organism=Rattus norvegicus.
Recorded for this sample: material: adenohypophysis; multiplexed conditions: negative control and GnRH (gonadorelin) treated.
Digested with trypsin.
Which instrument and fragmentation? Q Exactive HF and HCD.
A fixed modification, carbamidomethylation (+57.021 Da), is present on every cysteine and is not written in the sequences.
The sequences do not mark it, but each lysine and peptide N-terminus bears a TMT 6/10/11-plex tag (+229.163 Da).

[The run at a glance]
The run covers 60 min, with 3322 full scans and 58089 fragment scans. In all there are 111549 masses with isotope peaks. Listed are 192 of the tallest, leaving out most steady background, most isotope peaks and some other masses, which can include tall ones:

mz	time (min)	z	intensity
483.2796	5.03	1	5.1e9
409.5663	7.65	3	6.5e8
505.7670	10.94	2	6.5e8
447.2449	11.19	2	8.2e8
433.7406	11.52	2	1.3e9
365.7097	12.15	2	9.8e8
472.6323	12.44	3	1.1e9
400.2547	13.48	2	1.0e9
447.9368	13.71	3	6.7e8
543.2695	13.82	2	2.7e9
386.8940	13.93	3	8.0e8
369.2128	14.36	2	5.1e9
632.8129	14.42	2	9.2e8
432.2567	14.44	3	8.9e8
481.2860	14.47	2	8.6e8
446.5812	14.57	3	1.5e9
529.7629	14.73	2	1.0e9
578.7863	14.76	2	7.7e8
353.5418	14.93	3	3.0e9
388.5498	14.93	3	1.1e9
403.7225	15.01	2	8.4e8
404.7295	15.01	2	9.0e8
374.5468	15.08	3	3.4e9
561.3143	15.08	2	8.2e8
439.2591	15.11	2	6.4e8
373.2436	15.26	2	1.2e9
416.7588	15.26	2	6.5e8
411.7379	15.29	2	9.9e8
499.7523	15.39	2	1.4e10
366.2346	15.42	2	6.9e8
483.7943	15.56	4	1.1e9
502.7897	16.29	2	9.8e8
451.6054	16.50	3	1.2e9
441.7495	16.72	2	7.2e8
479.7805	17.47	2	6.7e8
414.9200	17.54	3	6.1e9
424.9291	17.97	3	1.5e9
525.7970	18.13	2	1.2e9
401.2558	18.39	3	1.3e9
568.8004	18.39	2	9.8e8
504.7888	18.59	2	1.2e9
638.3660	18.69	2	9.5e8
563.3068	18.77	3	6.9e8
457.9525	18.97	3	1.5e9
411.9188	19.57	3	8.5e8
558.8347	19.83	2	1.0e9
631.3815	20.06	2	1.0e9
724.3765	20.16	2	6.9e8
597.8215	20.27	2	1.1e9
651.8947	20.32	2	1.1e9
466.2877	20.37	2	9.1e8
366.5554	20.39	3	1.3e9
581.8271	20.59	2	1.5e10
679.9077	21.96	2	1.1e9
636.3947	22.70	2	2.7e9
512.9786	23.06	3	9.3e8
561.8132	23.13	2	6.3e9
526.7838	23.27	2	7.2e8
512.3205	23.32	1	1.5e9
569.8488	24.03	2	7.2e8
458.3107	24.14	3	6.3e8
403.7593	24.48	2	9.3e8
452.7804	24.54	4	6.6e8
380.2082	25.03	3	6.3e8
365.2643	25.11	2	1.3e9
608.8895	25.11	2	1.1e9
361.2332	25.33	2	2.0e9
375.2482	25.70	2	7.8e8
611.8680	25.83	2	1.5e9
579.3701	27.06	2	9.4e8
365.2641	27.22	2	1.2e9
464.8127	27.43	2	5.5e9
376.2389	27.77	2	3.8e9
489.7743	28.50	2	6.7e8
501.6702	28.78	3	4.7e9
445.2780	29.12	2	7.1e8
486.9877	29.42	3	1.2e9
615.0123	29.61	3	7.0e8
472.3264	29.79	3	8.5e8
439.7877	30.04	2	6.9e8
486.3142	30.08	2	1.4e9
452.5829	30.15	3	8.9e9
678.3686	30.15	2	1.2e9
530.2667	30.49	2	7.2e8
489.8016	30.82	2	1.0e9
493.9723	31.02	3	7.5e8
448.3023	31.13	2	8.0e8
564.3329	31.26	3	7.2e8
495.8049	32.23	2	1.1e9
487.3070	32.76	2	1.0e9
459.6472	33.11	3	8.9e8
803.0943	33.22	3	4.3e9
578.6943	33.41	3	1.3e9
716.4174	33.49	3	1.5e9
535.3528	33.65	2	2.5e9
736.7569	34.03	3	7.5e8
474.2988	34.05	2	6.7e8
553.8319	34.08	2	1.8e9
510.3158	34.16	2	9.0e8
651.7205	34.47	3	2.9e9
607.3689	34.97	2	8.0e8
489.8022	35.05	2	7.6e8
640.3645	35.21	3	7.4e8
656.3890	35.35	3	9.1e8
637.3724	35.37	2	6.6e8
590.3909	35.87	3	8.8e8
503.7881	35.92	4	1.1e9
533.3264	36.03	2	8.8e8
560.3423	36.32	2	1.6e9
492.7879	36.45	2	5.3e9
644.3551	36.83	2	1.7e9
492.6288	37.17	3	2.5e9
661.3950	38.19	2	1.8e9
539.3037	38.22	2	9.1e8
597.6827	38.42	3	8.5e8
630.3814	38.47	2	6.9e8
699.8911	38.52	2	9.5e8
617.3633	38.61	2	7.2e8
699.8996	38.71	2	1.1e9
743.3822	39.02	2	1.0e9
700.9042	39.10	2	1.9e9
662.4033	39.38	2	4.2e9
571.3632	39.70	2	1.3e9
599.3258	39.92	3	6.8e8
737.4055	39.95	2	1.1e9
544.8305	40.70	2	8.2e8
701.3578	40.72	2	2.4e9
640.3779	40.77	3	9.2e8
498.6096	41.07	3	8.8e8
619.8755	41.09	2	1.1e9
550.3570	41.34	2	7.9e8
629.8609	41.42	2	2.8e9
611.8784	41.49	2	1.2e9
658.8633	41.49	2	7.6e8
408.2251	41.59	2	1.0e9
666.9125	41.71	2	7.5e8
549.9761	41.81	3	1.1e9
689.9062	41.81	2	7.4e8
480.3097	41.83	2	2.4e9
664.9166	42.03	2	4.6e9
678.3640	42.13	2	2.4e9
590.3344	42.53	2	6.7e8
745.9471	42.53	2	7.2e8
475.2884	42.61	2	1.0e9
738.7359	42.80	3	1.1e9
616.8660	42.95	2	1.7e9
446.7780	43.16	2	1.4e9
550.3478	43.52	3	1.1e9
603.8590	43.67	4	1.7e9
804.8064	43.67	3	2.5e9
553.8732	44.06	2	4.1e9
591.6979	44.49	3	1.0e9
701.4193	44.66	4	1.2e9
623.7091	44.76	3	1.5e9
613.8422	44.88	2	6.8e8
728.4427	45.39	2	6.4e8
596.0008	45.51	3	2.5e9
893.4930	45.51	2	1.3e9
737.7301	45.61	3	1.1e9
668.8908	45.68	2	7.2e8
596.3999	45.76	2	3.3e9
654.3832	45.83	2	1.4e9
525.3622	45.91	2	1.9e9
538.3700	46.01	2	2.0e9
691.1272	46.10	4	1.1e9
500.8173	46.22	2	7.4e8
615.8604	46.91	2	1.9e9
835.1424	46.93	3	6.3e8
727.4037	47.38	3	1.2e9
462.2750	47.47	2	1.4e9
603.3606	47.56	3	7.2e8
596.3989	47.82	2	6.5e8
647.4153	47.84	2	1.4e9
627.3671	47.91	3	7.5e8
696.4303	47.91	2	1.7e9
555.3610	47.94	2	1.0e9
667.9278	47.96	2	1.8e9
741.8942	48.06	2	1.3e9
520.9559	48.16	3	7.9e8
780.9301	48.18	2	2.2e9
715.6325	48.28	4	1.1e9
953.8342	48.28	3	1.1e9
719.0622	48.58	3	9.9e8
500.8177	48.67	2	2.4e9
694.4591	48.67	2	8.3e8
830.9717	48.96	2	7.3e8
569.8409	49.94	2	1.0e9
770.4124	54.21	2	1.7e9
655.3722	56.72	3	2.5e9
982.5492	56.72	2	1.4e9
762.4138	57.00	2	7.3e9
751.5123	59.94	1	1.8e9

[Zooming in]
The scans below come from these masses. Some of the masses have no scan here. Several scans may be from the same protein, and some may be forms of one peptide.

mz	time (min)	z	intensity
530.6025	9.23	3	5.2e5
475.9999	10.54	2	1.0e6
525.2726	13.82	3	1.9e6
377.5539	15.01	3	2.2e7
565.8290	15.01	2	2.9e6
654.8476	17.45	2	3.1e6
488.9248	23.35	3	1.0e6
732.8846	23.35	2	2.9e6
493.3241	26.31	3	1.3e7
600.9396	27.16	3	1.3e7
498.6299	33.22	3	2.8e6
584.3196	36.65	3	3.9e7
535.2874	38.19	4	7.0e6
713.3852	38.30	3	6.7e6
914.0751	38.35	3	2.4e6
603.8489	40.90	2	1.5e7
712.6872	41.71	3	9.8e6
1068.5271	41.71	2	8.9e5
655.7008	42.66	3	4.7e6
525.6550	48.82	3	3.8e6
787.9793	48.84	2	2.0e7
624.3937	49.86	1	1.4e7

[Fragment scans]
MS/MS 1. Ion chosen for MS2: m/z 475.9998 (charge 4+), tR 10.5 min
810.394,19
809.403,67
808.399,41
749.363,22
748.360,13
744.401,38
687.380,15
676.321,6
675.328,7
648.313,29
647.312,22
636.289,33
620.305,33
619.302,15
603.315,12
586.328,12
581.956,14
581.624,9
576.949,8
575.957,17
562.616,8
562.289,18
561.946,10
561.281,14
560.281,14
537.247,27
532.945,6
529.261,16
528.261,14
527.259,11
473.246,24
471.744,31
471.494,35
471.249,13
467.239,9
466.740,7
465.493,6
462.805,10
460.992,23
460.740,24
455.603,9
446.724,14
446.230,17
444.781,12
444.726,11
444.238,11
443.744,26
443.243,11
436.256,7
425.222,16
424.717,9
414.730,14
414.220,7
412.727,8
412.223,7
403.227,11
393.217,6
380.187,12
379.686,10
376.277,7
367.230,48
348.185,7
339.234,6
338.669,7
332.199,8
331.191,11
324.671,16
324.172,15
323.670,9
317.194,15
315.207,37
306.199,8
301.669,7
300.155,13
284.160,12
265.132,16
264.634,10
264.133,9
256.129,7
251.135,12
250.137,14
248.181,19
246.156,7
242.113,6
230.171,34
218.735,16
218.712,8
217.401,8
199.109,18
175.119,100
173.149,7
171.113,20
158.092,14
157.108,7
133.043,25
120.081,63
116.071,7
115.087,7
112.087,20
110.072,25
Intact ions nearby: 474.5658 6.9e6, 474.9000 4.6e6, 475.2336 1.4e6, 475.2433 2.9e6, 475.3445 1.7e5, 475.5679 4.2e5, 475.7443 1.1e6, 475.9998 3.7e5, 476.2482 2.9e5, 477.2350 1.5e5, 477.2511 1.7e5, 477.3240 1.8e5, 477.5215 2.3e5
Proposed peptide: unassigned

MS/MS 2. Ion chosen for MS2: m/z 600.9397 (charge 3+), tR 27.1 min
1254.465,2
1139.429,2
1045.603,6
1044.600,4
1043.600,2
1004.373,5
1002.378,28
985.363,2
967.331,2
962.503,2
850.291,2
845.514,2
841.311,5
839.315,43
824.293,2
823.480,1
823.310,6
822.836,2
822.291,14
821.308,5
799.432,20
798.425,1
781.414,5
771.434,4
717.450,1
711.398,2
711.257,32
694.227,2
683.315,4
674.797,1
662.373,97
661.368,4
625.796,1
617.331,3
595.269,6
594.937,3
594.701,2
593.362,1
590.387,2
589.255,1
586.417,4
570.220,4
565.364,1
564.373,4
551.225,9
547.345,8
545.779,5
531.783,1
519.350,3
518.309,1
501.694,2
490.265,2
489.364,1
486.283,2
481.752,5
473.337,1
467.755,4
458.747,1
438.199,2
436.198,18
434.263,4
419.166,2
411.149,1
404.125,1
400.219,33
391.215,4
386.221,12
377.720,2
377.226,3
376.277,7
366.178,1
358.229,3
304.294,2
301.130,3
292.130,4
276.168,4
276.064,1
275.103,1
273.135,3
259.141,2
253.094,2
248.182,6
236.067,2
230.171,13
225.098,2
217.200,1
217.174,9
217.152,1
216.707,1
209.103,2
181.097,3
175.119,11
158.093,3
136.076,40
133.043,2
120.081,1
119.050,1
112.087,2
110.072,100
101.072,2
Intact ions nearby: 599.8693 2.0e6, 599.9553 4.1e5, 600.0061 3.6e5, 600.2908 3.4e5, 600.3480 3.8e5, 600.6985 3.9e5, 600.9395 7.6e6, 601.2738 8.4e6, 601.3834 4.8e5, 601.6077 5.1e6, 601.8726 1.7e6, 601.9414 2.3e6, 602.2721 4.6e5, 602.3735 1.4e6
Proposed peptide: FGLDHYQCDCTR
Confidence: near certain, 99%
Peak assignments: 175.119 -> y1; 276.168 -> y2; 436.198 -> y3; 551.225 -> y4; 711.257 -> y5; 839.315 -> y6; 1002.378 -> y7; 501.694 -> y7^2; 1139.429 -> y8; 570.220 -> y8^2; 1254.465 -> y9; 434.263 -> b2; 547.345 -> b3; 662.373 -> b4; 799.432 -> b5; 400.219 -> b5^2; 962.503 -> b6; 481.752 -> b6^2; 545.779 -> b7^2; 625.796 -> b8^2; 683.315 -> b9^2; 158.093 -> y1-17; 259.141 -> y2-17; 694.227 -> y5-17; 821.308 -> y6-18; 822.291 -> y6-17; 781.414 -> b5-18; 391.215 -> b5-18^2; 674.797 -> b9-17^2; 519.350 -> a3; 771.434 -> a5; 594.937 -> precursor-18^3; 595.269 -> precursor-17^3; 225.098 -> internal-DH-28; 253.094 -> internal-DH; 273.135 -> internal-HY-28; 276.064 -> internal-CD; 292.130 -> internal-YQ; 301.130 -> internal-HY; 366.178 -> internal-LDH; 404.125 -> internal-QCD; 101.072 -> immonium Q; 110.072 -> immonium H; 112.087 -> immonium R-17; 120.081 -> immonium F; 133.043 -> immonium C(cam); 136.076 -> immonium Y; 230.171 -> cleaved tag

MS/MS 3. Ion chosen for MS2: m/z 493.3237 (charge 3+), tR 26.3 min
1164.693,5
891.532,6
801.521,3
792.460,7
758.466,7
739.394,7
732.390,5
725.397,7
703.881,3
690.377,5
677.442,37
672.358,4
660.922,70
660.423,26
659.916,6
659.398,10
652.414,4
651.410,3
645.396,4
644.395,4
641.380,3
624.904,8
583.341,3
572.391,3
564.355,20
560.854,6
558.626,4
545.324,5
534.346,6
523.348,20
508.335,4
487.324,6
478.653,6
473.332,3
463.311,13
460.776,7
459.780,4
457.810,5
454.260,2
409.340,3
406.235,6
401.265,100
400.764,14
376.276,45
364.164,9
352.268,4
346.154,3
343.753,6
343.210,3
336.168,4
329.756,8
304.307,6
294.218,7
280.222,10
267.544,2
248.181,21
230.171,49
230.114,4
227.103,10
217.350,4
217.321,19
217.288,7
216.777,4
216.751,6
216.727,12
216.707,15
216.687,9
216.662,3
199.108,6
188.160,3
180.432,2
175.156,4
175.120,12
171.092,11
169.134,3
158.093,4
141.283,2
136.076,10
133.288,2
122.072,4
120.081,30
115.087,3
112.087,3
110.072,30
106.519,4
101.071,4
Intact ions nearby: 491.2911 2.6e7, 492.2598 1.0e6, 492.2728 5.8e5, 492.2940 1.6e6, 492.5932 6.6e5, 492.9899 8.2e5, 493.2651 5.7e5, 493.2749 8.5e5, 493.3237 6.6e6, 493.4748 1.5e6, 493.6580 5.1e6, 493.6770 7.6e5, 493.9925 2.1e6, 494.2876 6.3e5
Proposed peptide: KVDITSK
Confidence: near certain, 99%
Peak assignments: 376.276 -> y1; 463.311 -> y2; 564.355 -> y3; 677.442 -> y4; 792.460 -> y5; 891.532 -> y6; 294.218 -> b1^2; 343.753 -> b2^2; 801.521 -> b3; 401.265 -> b3^2; 457.810 -> b4^2; 508.335 -> b5^2; 660.423 -> y4-17; 487.324 -> precursor-18^3; 230.171 -> cleaved tag

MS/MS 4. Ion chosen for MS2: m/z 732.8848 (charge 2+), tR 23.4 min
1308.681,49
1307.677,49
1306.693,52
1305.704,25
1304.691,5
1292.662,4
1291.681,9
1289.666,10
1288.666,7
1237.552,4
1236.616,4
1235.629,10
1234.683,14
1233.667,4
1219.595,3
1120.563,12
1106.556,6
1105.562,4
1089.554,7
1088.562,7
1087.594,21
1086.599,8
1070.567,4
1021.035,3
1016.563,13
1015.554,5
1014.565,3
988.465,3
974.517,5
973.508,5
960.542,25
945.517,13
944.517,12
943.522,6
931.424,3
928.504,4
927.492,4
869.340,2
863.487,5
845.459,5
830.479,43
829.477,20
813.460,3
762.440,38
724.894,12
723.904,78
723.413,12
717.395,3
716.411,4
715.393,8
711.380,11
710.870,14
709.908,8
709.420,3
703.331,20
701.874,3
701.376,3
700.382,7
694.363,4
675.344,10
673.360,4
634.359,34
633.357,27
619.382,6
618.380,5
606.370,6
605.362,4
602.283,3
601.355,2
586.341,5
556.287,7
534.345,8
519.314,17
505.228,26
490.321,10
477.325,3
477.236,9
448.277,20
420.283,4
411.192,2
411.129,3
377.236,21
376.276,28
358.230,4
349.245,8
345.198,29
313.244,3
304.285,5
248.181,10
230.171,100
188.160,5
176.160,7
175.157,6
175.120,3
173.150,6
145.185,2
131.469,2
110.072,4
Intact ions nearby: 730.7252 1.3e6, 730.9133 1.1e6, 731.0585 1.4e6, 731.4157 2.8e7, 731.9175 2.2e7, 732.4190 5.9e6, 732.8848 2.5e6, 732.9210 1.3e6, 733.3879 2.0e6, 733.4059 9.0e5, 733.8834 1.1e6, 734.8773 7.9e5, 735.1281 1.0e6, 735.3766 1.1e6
Proposed peptide: DCPTPMGTK
Confidence: near certain, 99%
Peak assignments: 376.276 -> y1; 477.325 -> y2; 534.345 -> y3; 762.440 -> y5; 863.487 -> y6; 960.542 -> y7; 1120.563 -> y8; 345.198 -> b1; 505.228 -> b2; 602.283 -> b3; 703.331 -> b4; 931.424 -> b6; 943.522 -> y7-17; 477.236 -> a2; 230.171 -> cleaved tag
Likely interfering peptide: FAANPNQNK (2+), giving 448.277 -> b2; 490.321 -> y2; 519.314 -> b3; 618.380 -> y3; 633.357 -> b4; 829.477 -> y5

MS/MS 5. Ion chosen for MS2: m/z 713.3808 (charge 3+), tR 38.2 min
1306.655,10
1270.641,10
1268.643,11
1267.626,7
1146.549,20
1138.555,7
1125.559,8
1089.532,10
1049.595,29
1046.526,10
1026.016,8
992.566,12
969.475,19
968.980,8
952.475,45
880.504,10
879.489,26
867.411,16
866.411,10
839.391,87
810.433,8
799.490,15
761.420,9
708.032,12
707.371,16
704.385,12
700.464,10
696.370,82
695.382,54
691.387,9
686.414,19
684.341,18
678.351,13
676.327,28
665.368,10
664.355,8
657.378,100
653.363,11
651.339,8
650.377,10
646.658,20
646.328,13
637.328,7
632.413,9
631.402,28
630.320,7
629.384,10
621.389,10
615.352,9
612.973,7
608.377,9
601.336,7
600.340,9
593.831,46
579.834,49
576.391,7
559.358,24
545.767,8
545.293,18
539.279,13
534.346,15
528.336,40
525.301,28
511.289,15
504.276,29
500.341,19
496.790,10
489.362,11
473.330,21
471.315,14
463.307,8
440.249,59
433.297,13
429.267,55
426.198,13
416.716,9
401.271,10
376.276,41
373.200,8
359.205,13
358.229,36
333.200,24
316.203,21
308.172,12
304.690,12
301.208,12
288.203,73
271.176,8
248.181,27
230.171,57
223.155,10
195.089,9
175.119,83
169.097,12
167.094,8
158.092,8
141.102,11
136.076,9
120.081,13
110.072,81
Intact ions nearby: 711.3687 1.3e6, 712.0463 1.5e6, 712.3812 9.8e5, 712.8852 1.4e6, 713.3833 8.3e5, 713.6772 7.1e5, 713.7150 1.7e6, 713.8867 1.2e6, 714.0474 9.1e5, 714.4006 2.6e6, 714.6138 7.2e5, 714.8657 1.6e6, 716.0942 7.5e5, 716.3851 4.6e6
Proposed peptide: ALGHGVDLGHIYGDSLER
Confidence: near certain, 98%
Peak assignments: 175.119 -> y1; 504.276 -> y4; 676.327 -> y6; 839.391 -> y7; 952.475 -> y8; 1089.532 -> y9; 1146.549 -> y10; 630.320 -> y11^2; 301.208 -> b1; 471.315 -> b3; 608.377 -> b4; 304.690 -> b4^2; 333.200 -> b5^2; 879.489 -> b7; 440.249 -> b7^2; 992.566 -> b8; 496.790 -> b8^2; 1049.595 -> b9; 525.301 -> b9^2; 593.831 -> b10^2; 650.377 -> b11^2; 158.092 -> y1-17; 707.371 -> precursor-18^3; 308.172 -> internal-LGH; 110.072 -> immonium H; 136.076 -> immonium Y; 230.171 -> cleaved tag
Likely interfering peptide: ATFDSDTGLLR (2+), giving 288.203 -> y2; 559.358 -> y5; 664.355 -> b4; 761.420 -> y7; 866.411 -> b6

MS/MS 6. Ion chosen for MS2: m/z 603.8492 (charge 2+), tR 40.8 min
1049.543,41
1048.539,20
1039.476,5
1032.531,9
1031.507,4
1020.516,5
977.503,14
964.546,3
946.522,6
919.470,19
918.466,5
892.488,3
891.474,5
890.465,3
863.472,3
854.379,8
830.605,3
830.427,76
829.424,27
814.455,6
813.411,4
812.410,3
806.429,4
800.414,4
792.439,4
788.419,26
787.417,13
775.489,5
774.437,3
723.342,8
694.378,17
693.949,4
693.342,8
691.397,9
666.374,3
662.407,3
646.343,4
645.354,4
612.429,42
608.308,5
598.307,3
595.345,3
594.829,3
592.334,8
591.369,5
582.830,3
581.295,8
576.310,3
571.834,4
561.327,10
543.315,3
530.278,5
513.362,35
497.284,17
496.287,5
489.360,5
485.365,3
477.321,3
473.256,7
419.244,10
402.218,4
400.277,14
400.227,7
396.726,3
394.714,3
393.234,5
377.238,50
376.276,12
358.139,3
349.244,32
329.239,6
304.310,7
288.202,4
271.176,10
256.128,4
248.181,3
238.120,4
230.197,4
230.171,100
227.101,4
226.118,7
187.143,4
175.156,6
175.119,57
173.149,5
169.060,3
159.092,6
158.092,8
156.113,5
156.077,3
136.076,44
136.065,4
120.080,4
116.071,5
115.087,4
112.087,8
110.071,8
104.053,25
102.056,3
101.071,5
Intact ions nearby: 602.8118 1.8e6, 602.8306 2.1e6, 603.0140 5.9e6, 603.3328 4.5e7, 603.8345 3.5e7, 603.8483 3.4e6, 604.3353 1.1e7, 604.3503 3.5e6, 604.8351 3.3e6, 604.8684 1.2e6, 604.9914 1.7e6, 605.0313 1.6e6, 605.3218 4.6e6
Proposed peptide: YMGIPQIR
Confidence: very likely, 95%
Peak assignments: 175.119 -> y1; 288.202 -> y2; 814.455 -> y7; 393.234 -> b1; 581.295 -> b3; 694.378 -> b4; 158.092 -> y1-17; 271.176 -> y2-17; 496.287 -> a2; 595.345 -> precursor-17^2; 101.071 -> immonium Q; 104.053 -> immonium M; 112.087 -> immonium R-17; 136.076 -> immonium Y; 230.171 -> cleaved tag

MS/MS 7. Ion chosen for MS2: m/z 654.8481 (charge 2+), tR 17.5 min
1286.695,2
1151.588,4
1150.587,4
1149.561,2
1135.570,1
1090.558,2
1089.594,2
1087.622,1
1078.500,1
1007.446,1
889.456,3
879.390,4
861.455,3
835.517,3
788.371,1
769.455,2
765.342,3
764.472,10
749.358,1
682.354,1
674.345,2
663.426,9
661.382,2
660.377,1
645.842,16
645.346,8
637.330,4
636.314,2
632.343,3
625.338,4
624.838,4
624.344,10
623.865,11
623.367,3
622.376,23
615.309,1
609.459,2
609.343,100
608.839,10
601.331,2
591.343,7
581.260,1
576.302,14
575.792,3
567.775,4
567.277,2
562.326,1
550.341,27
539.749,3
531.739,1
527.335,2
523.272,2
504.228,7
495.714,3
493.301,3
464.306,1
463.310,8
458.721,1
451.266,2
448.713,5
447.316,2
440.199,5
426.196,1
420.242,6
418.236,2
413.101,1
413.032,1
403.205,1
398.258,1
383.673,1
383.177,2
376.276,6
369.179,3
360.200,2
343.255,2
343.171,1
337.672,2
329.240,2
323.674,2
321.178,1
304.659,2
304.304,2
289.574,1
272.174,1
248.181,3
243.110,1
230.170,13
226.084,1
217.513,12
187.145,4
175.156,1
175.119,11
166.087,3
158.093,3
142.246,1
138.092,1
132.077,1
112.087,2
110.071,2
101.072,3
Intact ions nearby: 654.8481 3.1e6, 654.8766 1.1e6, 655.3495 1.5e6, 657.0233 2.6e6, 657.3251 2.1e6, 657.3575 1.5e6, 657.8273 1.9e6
Proposed peptide: no confident match

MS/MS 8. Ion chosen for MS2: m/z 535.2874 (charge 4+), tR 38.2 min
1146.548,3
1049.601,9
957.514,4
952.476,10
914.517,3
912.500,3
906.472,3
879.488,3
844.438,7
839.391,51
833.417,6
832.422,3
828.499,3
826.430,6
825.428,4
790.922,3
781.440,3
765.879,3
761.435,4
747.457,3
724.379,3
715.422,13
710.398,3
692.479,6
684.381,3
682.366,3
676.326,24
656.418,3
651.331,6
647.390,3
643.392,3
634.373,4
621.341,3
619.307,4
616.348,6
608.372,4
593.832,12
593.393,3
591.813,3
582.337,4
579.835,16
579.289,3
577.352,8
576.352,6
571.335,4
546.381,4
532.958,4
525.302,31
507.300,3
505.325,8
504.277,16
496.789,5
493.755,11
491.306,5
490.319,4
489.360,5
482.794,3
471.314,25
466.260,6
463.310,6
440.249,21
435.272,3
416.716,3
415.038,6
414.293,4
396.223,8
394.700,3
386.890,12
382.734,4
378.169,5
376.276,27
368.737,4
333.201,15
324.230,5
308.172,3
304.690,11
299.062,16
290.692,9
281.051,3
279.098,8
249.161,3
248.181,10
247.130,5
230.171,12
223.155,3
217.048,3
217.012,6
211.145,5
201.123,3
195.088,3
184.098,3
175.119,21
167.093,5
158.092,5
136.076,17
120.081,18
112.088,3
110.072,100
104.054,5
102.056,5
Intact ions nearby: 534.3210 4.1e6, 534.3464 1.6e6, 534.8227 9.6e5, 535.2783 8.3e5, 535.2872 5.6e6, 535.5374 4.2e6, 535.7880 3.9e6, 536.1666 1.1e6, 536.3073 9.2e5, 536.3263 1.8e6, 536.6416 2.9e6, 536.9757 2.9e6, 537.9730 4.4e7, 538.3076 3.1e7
The same neutral mass as scan 5, in a different charge state and at about the same time. Shared peaks include scan 5's b9^2, b10^2, y1, y4, y6, y7, y8 and y10.
Proposed peptide: ALGHGVDLGHIYGDSLER
Confidence: near certain, 99%
Peak assignments: 175.119 -> y1; 504.277 -> y4; 619.307 -> y5; 676.326 -> y6; 839.391 -> y7; 952.476 -> y8; 1146.548 -> y10; 765.879 -> y14^2; 414.293 -> b2; 471.314 -> b3; 608.372 -> b4; 304.690 -> b4^2; 333.201 -> b5^2; 382.734 -> b6^2; 879.488 -> b7; 440.249 -> b7^2; 496.789 -> b8^2; 1049.601 -> b9; 525.302 -> b9^2; 593.832 -> b10^2; 396.223 -> b10^3; 158.092 -> y1-17; 647.390 -> b5-18; 167.093 -> internal-GH-28; 195.088 -> internal-GH; 201.123 -> internal-SL; 308.172 -> internal-LGH; 102.056 -> immonium E; 110.072 -> immonium H; 112.088 -> immonium R-17; 136.076 -> immonium Y; 230.171 -> cleaved tag

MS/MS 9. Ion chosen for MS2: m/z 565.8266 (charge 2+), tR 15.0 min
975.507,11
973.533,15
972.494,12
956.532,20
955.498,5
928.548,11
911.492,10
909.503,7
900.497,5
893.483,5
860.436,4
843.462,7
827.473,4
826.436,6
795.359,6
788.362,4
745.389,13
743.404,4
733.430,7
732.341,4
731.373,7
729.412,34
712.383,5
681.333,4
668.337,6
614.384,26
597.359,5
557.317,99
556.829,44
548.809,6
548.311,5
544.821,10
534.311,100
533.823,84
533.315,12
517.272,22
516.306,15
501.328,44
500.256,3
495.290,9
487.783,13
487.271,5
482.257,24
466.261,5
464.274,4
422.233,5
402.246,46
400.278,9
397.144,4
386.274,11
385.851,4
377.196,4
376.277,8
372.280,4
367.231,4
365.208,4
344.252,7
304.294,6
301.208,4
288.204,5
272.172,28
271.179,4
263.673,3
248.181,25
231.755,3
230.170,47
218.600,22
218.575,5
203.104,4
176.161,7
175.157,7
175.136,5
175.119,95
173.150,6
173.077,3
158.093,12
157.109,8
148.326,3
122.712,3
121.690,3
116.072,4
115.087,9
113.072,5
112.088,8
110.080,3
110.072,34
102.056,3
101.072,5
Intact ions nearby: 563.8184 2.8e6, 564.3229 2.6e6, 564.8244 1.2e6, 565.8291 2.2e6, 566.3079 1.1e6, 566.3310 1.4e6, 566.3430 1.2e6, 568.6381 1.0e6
Proposed peptide: RLDDNIR
Confidence: very likely, 90%
Peak assignments: 175.119 -> y1; 288.204 -> y2; 402.246 -> y3; 517.272 -> y4; 745.389 -> y6; 386.274 -> b1; 614.384 -> b3; 729.412 -> b4; 365.208 -> b4^2; 843.462 -> b5; 422.233 -> b5^2; 956.532 -> b6; 157.109 -> y1-18; 158.093 -> y1-17; 271.179 -> y2-17; 500.256 -> y4-17; 597.359 -> b3-17; 712.383 -> b4-17; 826.436 -> b5-17; 928.548 -> a6; 556.829 -> precursor-18^2; 557.317 -> precursor-17^2; 112.088 -> immonium R-17; 230.170 -> cleaved tag

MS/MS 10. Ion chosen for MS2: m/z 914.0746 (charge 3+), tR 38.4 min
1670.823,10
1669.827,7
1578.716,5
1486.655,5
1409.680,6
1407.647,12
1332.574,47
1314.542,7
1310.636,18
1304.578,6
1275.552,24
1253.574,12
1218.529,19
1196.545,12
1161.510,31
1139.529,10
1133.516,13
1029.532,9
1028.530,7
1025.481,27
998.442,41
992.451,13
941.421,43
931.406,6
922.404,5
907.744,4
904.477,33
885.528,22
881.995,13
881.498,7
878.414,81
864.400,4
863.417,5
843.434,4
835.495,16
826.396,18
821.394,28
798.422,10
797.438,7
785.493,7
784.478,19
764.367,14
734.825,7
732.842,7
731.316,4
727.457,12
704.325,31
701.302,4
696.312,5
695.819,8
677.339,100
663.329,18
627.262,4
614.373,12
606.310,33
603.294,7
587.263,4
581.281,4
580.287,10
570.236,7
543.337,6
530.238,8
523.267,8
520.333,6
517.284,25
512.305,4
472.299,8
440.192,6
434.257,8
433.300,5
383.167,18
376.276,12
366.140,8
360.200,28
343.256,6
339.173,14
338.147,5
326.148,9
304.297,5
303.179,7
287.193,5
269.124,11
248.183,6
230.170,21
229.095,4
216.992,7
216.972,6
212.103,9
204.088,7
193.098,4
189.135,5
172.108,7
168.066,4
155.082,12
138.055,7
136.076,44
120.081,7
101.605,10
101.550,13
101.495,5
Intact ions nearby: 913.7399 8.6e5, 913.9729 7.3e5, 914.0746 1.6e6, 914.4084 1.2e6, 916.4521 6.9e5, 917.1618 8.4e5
Proposed peptide: unidentified

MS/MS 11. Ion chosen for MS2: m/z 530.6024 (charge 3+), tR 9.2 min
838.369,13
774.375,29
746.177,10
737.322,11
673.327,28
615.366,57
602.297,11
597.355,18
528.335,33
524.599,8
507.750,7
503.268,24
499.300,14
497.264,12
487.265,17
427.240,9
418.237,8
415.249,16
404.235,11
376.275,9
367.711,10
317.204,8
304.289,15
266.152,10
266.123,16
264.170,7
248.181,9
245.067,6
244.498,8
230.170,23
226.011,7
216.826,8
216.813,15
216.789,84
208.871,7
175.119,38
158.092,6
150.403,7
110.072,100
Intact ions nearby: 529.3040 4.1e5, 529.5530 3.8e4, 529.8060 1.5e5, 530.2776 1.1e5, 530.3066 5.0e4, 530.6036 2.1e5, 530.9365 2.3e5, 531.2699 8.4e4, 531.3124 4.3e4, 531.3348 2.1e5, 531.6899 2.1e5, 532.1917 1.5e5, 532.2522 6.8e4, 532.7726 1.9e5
Proposed peptide: QGLSHTADM(+15.99)QTR
Confidence: near certain, 99%
Peak assignments: 175.119 -> y1; 737.322 -> y6; 838.369 -> y7; 415.249 -> b2; 528.335 -> b3; 615.366 -> b4; 427.240 -> b6^2; 158.092 -> y1-17; 487.265 -> y4-64; 673.327 -> y6-64; 774.375 -> y7-64; 597.355 -> b4-18; 367.711 -> b5-18^2; 418.237 -> b6-18^2; 524.599 -> precursor-18^3; 110.072 -> immonium H; 230.170 -> cleaved tag

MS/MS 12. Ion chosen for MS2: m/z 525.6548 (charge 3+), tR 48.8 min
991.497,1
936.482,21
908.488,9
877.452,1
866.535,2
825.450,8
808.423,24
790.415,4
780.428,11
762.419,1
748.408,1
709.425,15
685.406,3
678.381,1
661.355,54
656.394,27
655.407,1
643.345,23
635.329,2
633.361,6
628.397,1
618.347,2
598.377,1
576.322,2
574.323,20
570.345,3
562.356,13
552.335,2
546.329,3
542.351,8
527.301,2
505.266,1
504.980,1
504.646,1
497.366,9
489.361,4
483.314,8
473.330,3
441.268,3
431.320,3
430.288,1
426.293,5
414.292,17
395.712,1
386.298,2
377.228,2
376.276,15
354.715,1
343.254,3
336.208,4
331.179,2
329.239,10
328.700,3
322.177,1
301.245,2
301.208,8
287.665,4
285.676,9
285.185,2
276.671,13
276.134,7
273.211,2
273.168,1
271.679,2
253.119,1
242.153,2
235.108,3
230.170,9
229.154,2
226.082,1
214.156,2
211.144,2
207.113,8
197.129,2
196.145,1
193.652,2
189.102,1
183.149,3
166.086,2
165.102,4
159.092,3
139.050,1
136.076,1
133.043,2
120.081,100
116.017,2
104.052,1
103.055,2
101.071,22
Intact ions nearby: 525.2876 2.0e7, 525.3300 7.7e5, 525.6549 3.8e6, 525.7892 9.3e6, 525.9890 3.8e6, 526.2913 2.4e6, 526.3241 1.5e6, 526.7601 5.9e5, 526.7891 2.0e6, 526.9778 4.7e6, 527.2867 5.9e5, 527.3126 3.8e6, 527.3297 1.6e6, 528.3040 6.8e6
Proposed peptide: LAQNPLFWK
Confidence: near certain, 99%
Peak assignments: 376.276 -> y1; 562.356 -> y2; 709.425 -> y3; 343.254 -> b1; 414.292 -> b2; 542.351 -> b3; 656.394 -> b4; 866.535 -> b6; 273.168 -> y2-17^2; 386.298 -> a2; 628.397 -> a4; 101.071 -> immonium Q; 120.081 -> immonium F; 159.092 -> immonium W; 230.170 -> cleaved tag

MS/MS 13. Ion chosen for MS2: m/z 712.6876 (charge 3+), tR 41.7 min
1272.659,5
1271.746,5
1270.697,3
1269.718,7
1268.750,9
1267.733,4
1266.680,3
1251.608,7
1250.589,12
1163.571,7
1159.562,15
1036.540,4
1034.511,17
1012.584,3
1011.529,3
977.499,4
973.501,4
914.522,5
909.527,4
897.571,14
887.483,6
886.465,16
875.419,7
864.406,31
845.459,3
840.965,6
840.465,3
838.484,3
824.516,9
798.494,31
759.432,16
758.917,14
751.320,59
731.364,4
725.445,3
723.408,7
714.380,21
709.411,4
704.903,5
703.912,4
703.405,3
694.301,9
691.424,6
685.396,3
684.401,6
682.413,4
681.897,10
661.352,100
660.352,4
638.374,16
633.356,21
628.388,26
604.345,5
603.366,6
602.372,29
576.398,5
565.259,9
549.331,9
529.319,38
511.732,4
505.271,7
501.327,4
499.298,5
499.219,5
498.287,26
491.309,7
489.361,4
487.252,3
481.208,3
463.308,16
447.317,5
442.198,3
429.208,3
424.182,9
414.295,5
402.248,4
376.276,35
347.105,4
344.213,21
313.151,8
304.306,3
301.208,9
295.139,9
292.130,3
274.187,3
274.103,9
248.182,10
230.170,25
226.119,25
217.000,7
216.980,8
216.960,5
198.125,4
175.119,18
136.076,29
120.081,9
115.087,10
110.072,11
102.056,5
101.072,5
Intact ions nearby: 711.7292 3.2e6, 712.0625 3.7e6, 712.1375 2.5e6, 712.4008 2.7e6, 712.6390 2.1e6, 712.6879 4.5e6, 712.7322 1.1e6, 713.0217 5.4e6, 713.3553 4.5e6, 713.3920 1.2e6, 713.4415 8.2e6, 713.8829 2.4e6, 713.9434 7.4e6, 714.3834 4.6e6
Proposed peptide: NPGYPQSEGLLGECMVR
Confidence: near certain, 99%
Peak assignments: 175.119 -> y1; 274.187 -> y2; 565.259 -> y4; 694.301 -> y5; 751.320 -> y6; 864.406 -> y7; 977.499 -> y8; 1034.511 -> y9; 1163.571 -> y10; 1250.589 -> y11; 344.213 -> b1; 498.287 -> b3; 661.352 -> b4; 886.465 -> b6; 973.501 -> b7; 1159.562 -> b9; 1272.659 -> b10; 633.356 -> a4; 274.103 -> internal-SEG; 295.139 -> internal-PQS-18; 313.151 -> internal-PQS; 347.105 -> internal-GEC; 499.219 -> internal-PQSEG; 101.072 -> immonium Q; 102.056 -> immonium E; 136.076 -> immonium Y; 230.170 -> cleaved tag
Likely interfering peptide: ALDVPVPEK (2+), giving 376.276 -> y1; 414.295 -> b2; 529.319 -> b3; 602.372 -> y3; 628.388 -> b4; 725.445 -> b5; 798.494 -> y5; 1012.584 -> y7

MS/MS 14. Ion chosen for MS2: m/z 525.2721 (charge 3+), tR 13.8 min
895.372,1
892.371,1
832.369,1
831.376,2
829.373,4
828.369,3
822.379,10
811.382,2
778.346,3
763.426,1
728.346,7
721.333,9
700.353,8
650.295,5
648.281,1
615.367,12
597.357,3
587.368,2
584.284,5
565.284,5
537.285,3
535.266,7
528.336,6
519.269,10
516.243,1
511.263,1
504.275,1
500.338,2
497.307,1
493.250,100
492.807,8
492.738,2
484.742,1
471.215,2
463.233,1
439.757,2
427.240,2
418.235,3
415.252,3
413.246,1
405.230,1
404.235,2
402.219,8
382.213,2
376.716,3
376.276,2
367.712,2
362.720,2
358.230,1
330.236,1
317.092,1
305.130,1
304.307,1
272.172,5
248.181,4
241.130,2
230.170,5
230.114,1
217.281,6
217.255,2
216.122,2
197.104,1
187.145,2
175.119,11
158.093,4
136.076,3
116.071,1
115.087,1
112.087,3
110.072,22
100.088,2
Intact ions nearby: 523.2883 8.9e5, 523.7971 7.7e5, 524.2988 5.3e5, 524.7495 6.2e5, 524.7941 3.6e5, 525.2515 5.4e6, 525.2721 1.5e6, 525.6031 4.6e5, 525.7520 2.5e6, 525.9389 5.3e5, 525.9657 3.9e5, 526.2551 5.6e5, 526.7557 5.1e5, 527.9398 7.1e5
Relative to scan 11, this peptide measures about 15.99 Da lighter. Shared peaks include that scan's b2, b3, b4, b6^2 and y1. Moved by the same mass: that scan's y6 to 721.333, y7 to 822.379.
Proposed peptide: QGLSHTADMQTR
Confidence: near certain, 99%
Peak assignments: 175.119 -> y1; 535.266 -> y4; 650.295 -> y5; 721.333 -> y6; 822.379 -> y7; 358.230 -> b1; 415.252 -> b2; 528.336 -> b3; 615.367 -> b4; 376.716 -> b5^2; 427.240 -> b6^2; 700.353 -> b11^2; 158.093 -> y1-17; 471.215 -> y8-18^2; 597.357 -> b4-18; 367.712 -> b5-18^2; 418.235 -> b6-18^2; 511.263 -> b8-18^2; 330.236 -> a1; 500.338 -> a3; 519.269 -> precursor-18^3; 110.072 -> immonium H; 112.087 -> immonium R-17; 230.170 -> cleaved tag

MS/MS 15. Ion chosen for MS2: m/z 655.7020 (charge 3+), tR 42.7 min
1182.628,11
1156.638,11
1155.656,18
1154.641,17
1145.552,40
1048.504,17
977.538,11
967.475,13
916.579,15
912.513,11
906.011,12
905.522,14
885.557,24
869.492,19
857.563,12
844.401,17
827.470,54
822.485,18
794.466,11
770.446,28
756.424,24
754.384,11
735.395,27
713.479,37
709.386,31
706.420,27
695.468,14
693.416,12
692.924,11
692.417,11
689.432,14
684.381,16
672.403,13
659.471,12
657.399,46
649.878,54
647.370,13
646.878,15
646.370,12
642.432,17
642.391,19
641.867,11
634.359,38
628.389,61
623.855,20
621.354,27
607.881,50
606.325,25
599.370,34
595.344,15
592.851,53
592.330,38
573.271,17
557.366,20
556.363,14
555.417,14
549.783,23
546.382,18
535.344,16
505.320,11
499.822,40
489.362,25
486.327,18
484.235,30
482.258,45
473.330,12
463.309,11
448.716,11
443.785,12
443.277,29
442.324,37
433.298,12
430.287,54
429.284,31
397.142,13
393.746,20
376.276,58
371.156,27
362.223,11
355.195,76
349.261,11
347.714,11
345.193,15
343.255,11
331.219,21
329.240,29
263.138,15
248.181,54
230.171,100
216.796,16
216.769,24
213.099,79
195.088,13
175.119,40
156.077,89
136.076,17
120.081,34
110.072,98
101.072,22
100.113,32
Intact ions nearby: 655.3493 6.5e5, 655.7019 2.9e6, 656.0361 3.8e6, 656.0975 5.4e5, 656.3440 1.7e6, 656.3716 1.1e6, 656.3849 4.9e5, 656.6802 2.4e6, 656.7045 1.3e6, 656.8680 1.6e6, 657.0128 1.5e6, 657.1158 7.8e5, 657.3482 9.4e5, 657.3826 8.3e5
Proposed peptide: RFGVPVIADGGIQNVGH
Confidence: near certain, 99%
Peak assignments: 156.077 -> y1; 213.099 -> y2; 448.716 -> y9^2; 967.475 -> y10; 484.235 -> y10^2; 689.432 -> b4; 393.746 -> b5^2; 885.557 -> b6; 443.277 -> b6^2; 499.822 -> b7^2; 535.344 -> b8^2; 592.851 -> b9^2; 649.878 -> b11^2; 706.420 -> b12^2; 770.446 -> b13^2; 827.470 -> b14^2; 905.522 -> b16^2; 195.088 -> y2-18; 672.403 -> b4-17; 857.563 -> a6; 101.072 -> immonium Q; 110.072 -> immonium H; 120.081 -> immonium F; 230.171 -> cleaved tag

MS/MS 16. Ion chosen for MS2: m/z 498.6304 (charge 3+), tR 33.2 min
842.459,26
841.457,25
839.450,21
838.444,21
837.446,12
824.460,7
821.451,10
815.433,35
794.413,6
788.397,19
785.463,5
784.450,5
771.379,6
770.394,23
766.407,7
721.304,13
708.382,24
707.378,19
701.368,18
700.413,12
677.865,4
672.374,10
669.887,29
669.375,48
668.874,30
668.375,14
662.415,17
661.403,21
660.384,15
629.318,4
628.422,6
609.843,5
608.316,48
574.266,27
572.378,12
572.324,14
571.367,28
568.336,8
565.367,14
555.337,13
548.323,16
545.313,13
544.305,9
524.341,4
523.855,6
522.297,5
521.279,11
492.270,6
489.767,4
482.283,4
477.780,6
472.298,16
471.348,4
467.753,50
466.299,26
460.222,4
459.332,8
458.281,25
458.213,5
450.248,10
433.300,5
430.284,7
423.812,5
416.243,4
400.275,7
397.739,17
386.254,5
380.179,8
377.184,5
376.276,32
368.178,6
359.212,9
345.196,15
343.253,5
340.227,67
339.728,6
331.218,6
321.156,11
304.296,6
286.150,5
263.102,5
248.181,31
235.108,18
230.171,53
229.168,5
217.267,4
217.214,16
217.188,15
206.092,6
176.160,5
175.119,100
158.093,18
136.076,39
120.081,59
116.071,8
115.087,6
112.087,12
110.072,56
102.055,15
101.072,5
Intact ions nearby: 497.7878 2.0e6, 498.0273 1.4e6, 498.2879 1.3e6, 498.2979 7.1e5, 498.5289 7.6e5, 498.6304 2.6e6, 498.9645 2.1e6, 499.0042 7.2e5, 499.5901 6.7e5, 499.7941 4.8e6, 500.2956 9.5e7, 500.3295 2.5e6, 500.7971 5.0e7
Proposed peptide: EIVEDFKR
Confidence: very likely, 95%
Peak assignments: 175.119 -> y1; 340.227 -> y3^2; 397.739 -> y4^2; 568.336 -> y7^2; 359.212 -> b1; 472.298 -> b2; 571.367 -> b3; 700.413 -> b4; 815.433 -> b5; 660.384 -> b7^2; 158.093 -> y1-17; 662.415 -> y3-17; 331.218 -> a1; 102.055 -> immonium E; 112.087 -> immonium R-17; 120.081 -> immonium F; 230.171 -> cleaved tag

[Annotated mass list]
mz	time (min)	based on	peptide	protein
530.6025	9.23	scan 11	QGLSHTADM(+15.99)QTR	Atp8a2
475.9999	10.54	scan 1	unassigned	-
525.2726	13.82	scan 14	QGLSHTADMQTR	Atp8a2
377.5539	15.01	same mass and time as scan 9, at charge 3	RLDDNIR	Vps53
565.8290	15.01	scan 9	RLDDNIR	Vps53
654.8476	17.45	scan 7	unassigned	-
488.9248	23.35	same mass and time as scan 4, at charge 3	DCPTPMGTK	Ptgs1
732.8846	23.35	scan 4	DCPTPMGTK	Ptgs1
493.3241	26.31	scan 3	KVDITSK	Sh3gl1
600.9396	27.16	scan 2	FGLDHYQCDCTR	Ptgs1
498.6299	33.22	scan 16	EIVEDFKR	Atp8a2
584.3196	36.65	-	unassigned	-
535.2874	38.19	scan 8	ALGHGVDLGHIYGDSLER	Ptgs1
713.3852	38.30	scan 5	ALGHGVDLGHIYGDSLER	Ptgs1
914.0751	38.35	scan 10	unassigned	-
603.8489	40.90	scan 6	YMGIPQIR	Vps53
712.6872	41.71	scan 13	NPGYPQSEGLLGECMVR	Sh3gl1
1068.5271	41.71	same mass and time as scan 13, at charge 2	NPGYPQSEGLLGECMVR	Sh3gl1
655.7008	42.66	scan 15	RFGVPVIADGGIQNVGH	Impdh2
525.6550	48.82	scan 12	LAQNPLFWK	Hikeshi
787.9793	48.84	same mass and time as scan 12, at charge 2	LAQNPLFWK	Hikeshi
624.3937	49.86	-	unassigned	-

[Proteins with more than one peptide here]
- Scans 2, 4, 5 and 8: 3 peptides of Prostaglandin G/H synthase 1 (Ptgs1, Q63921). These scans cover residues 52-63, 160-168 and 225-242 of its 602 residues.
- Scans 3 and 13: 2 peptides of Endophilin-A2 (Sh3gl1, O35964). These scans cover residues 39-45 and 83-99 of its 368 residues.
- Scans 6 and 9: 2 peptides of Vacuolar protein sorting-associated protein 53 homolog (Vps53, A6HGU5). These scans cover residues 74-80 and 191-198 of its 832 residues.
- Scans 11, 14 and 16: 2 peptides of Phospholipid-transporting ATPase (Atp8a2, A0A8I5ZQP3). These scans cover residues 135-142 and 217-228 of its 1188 residues.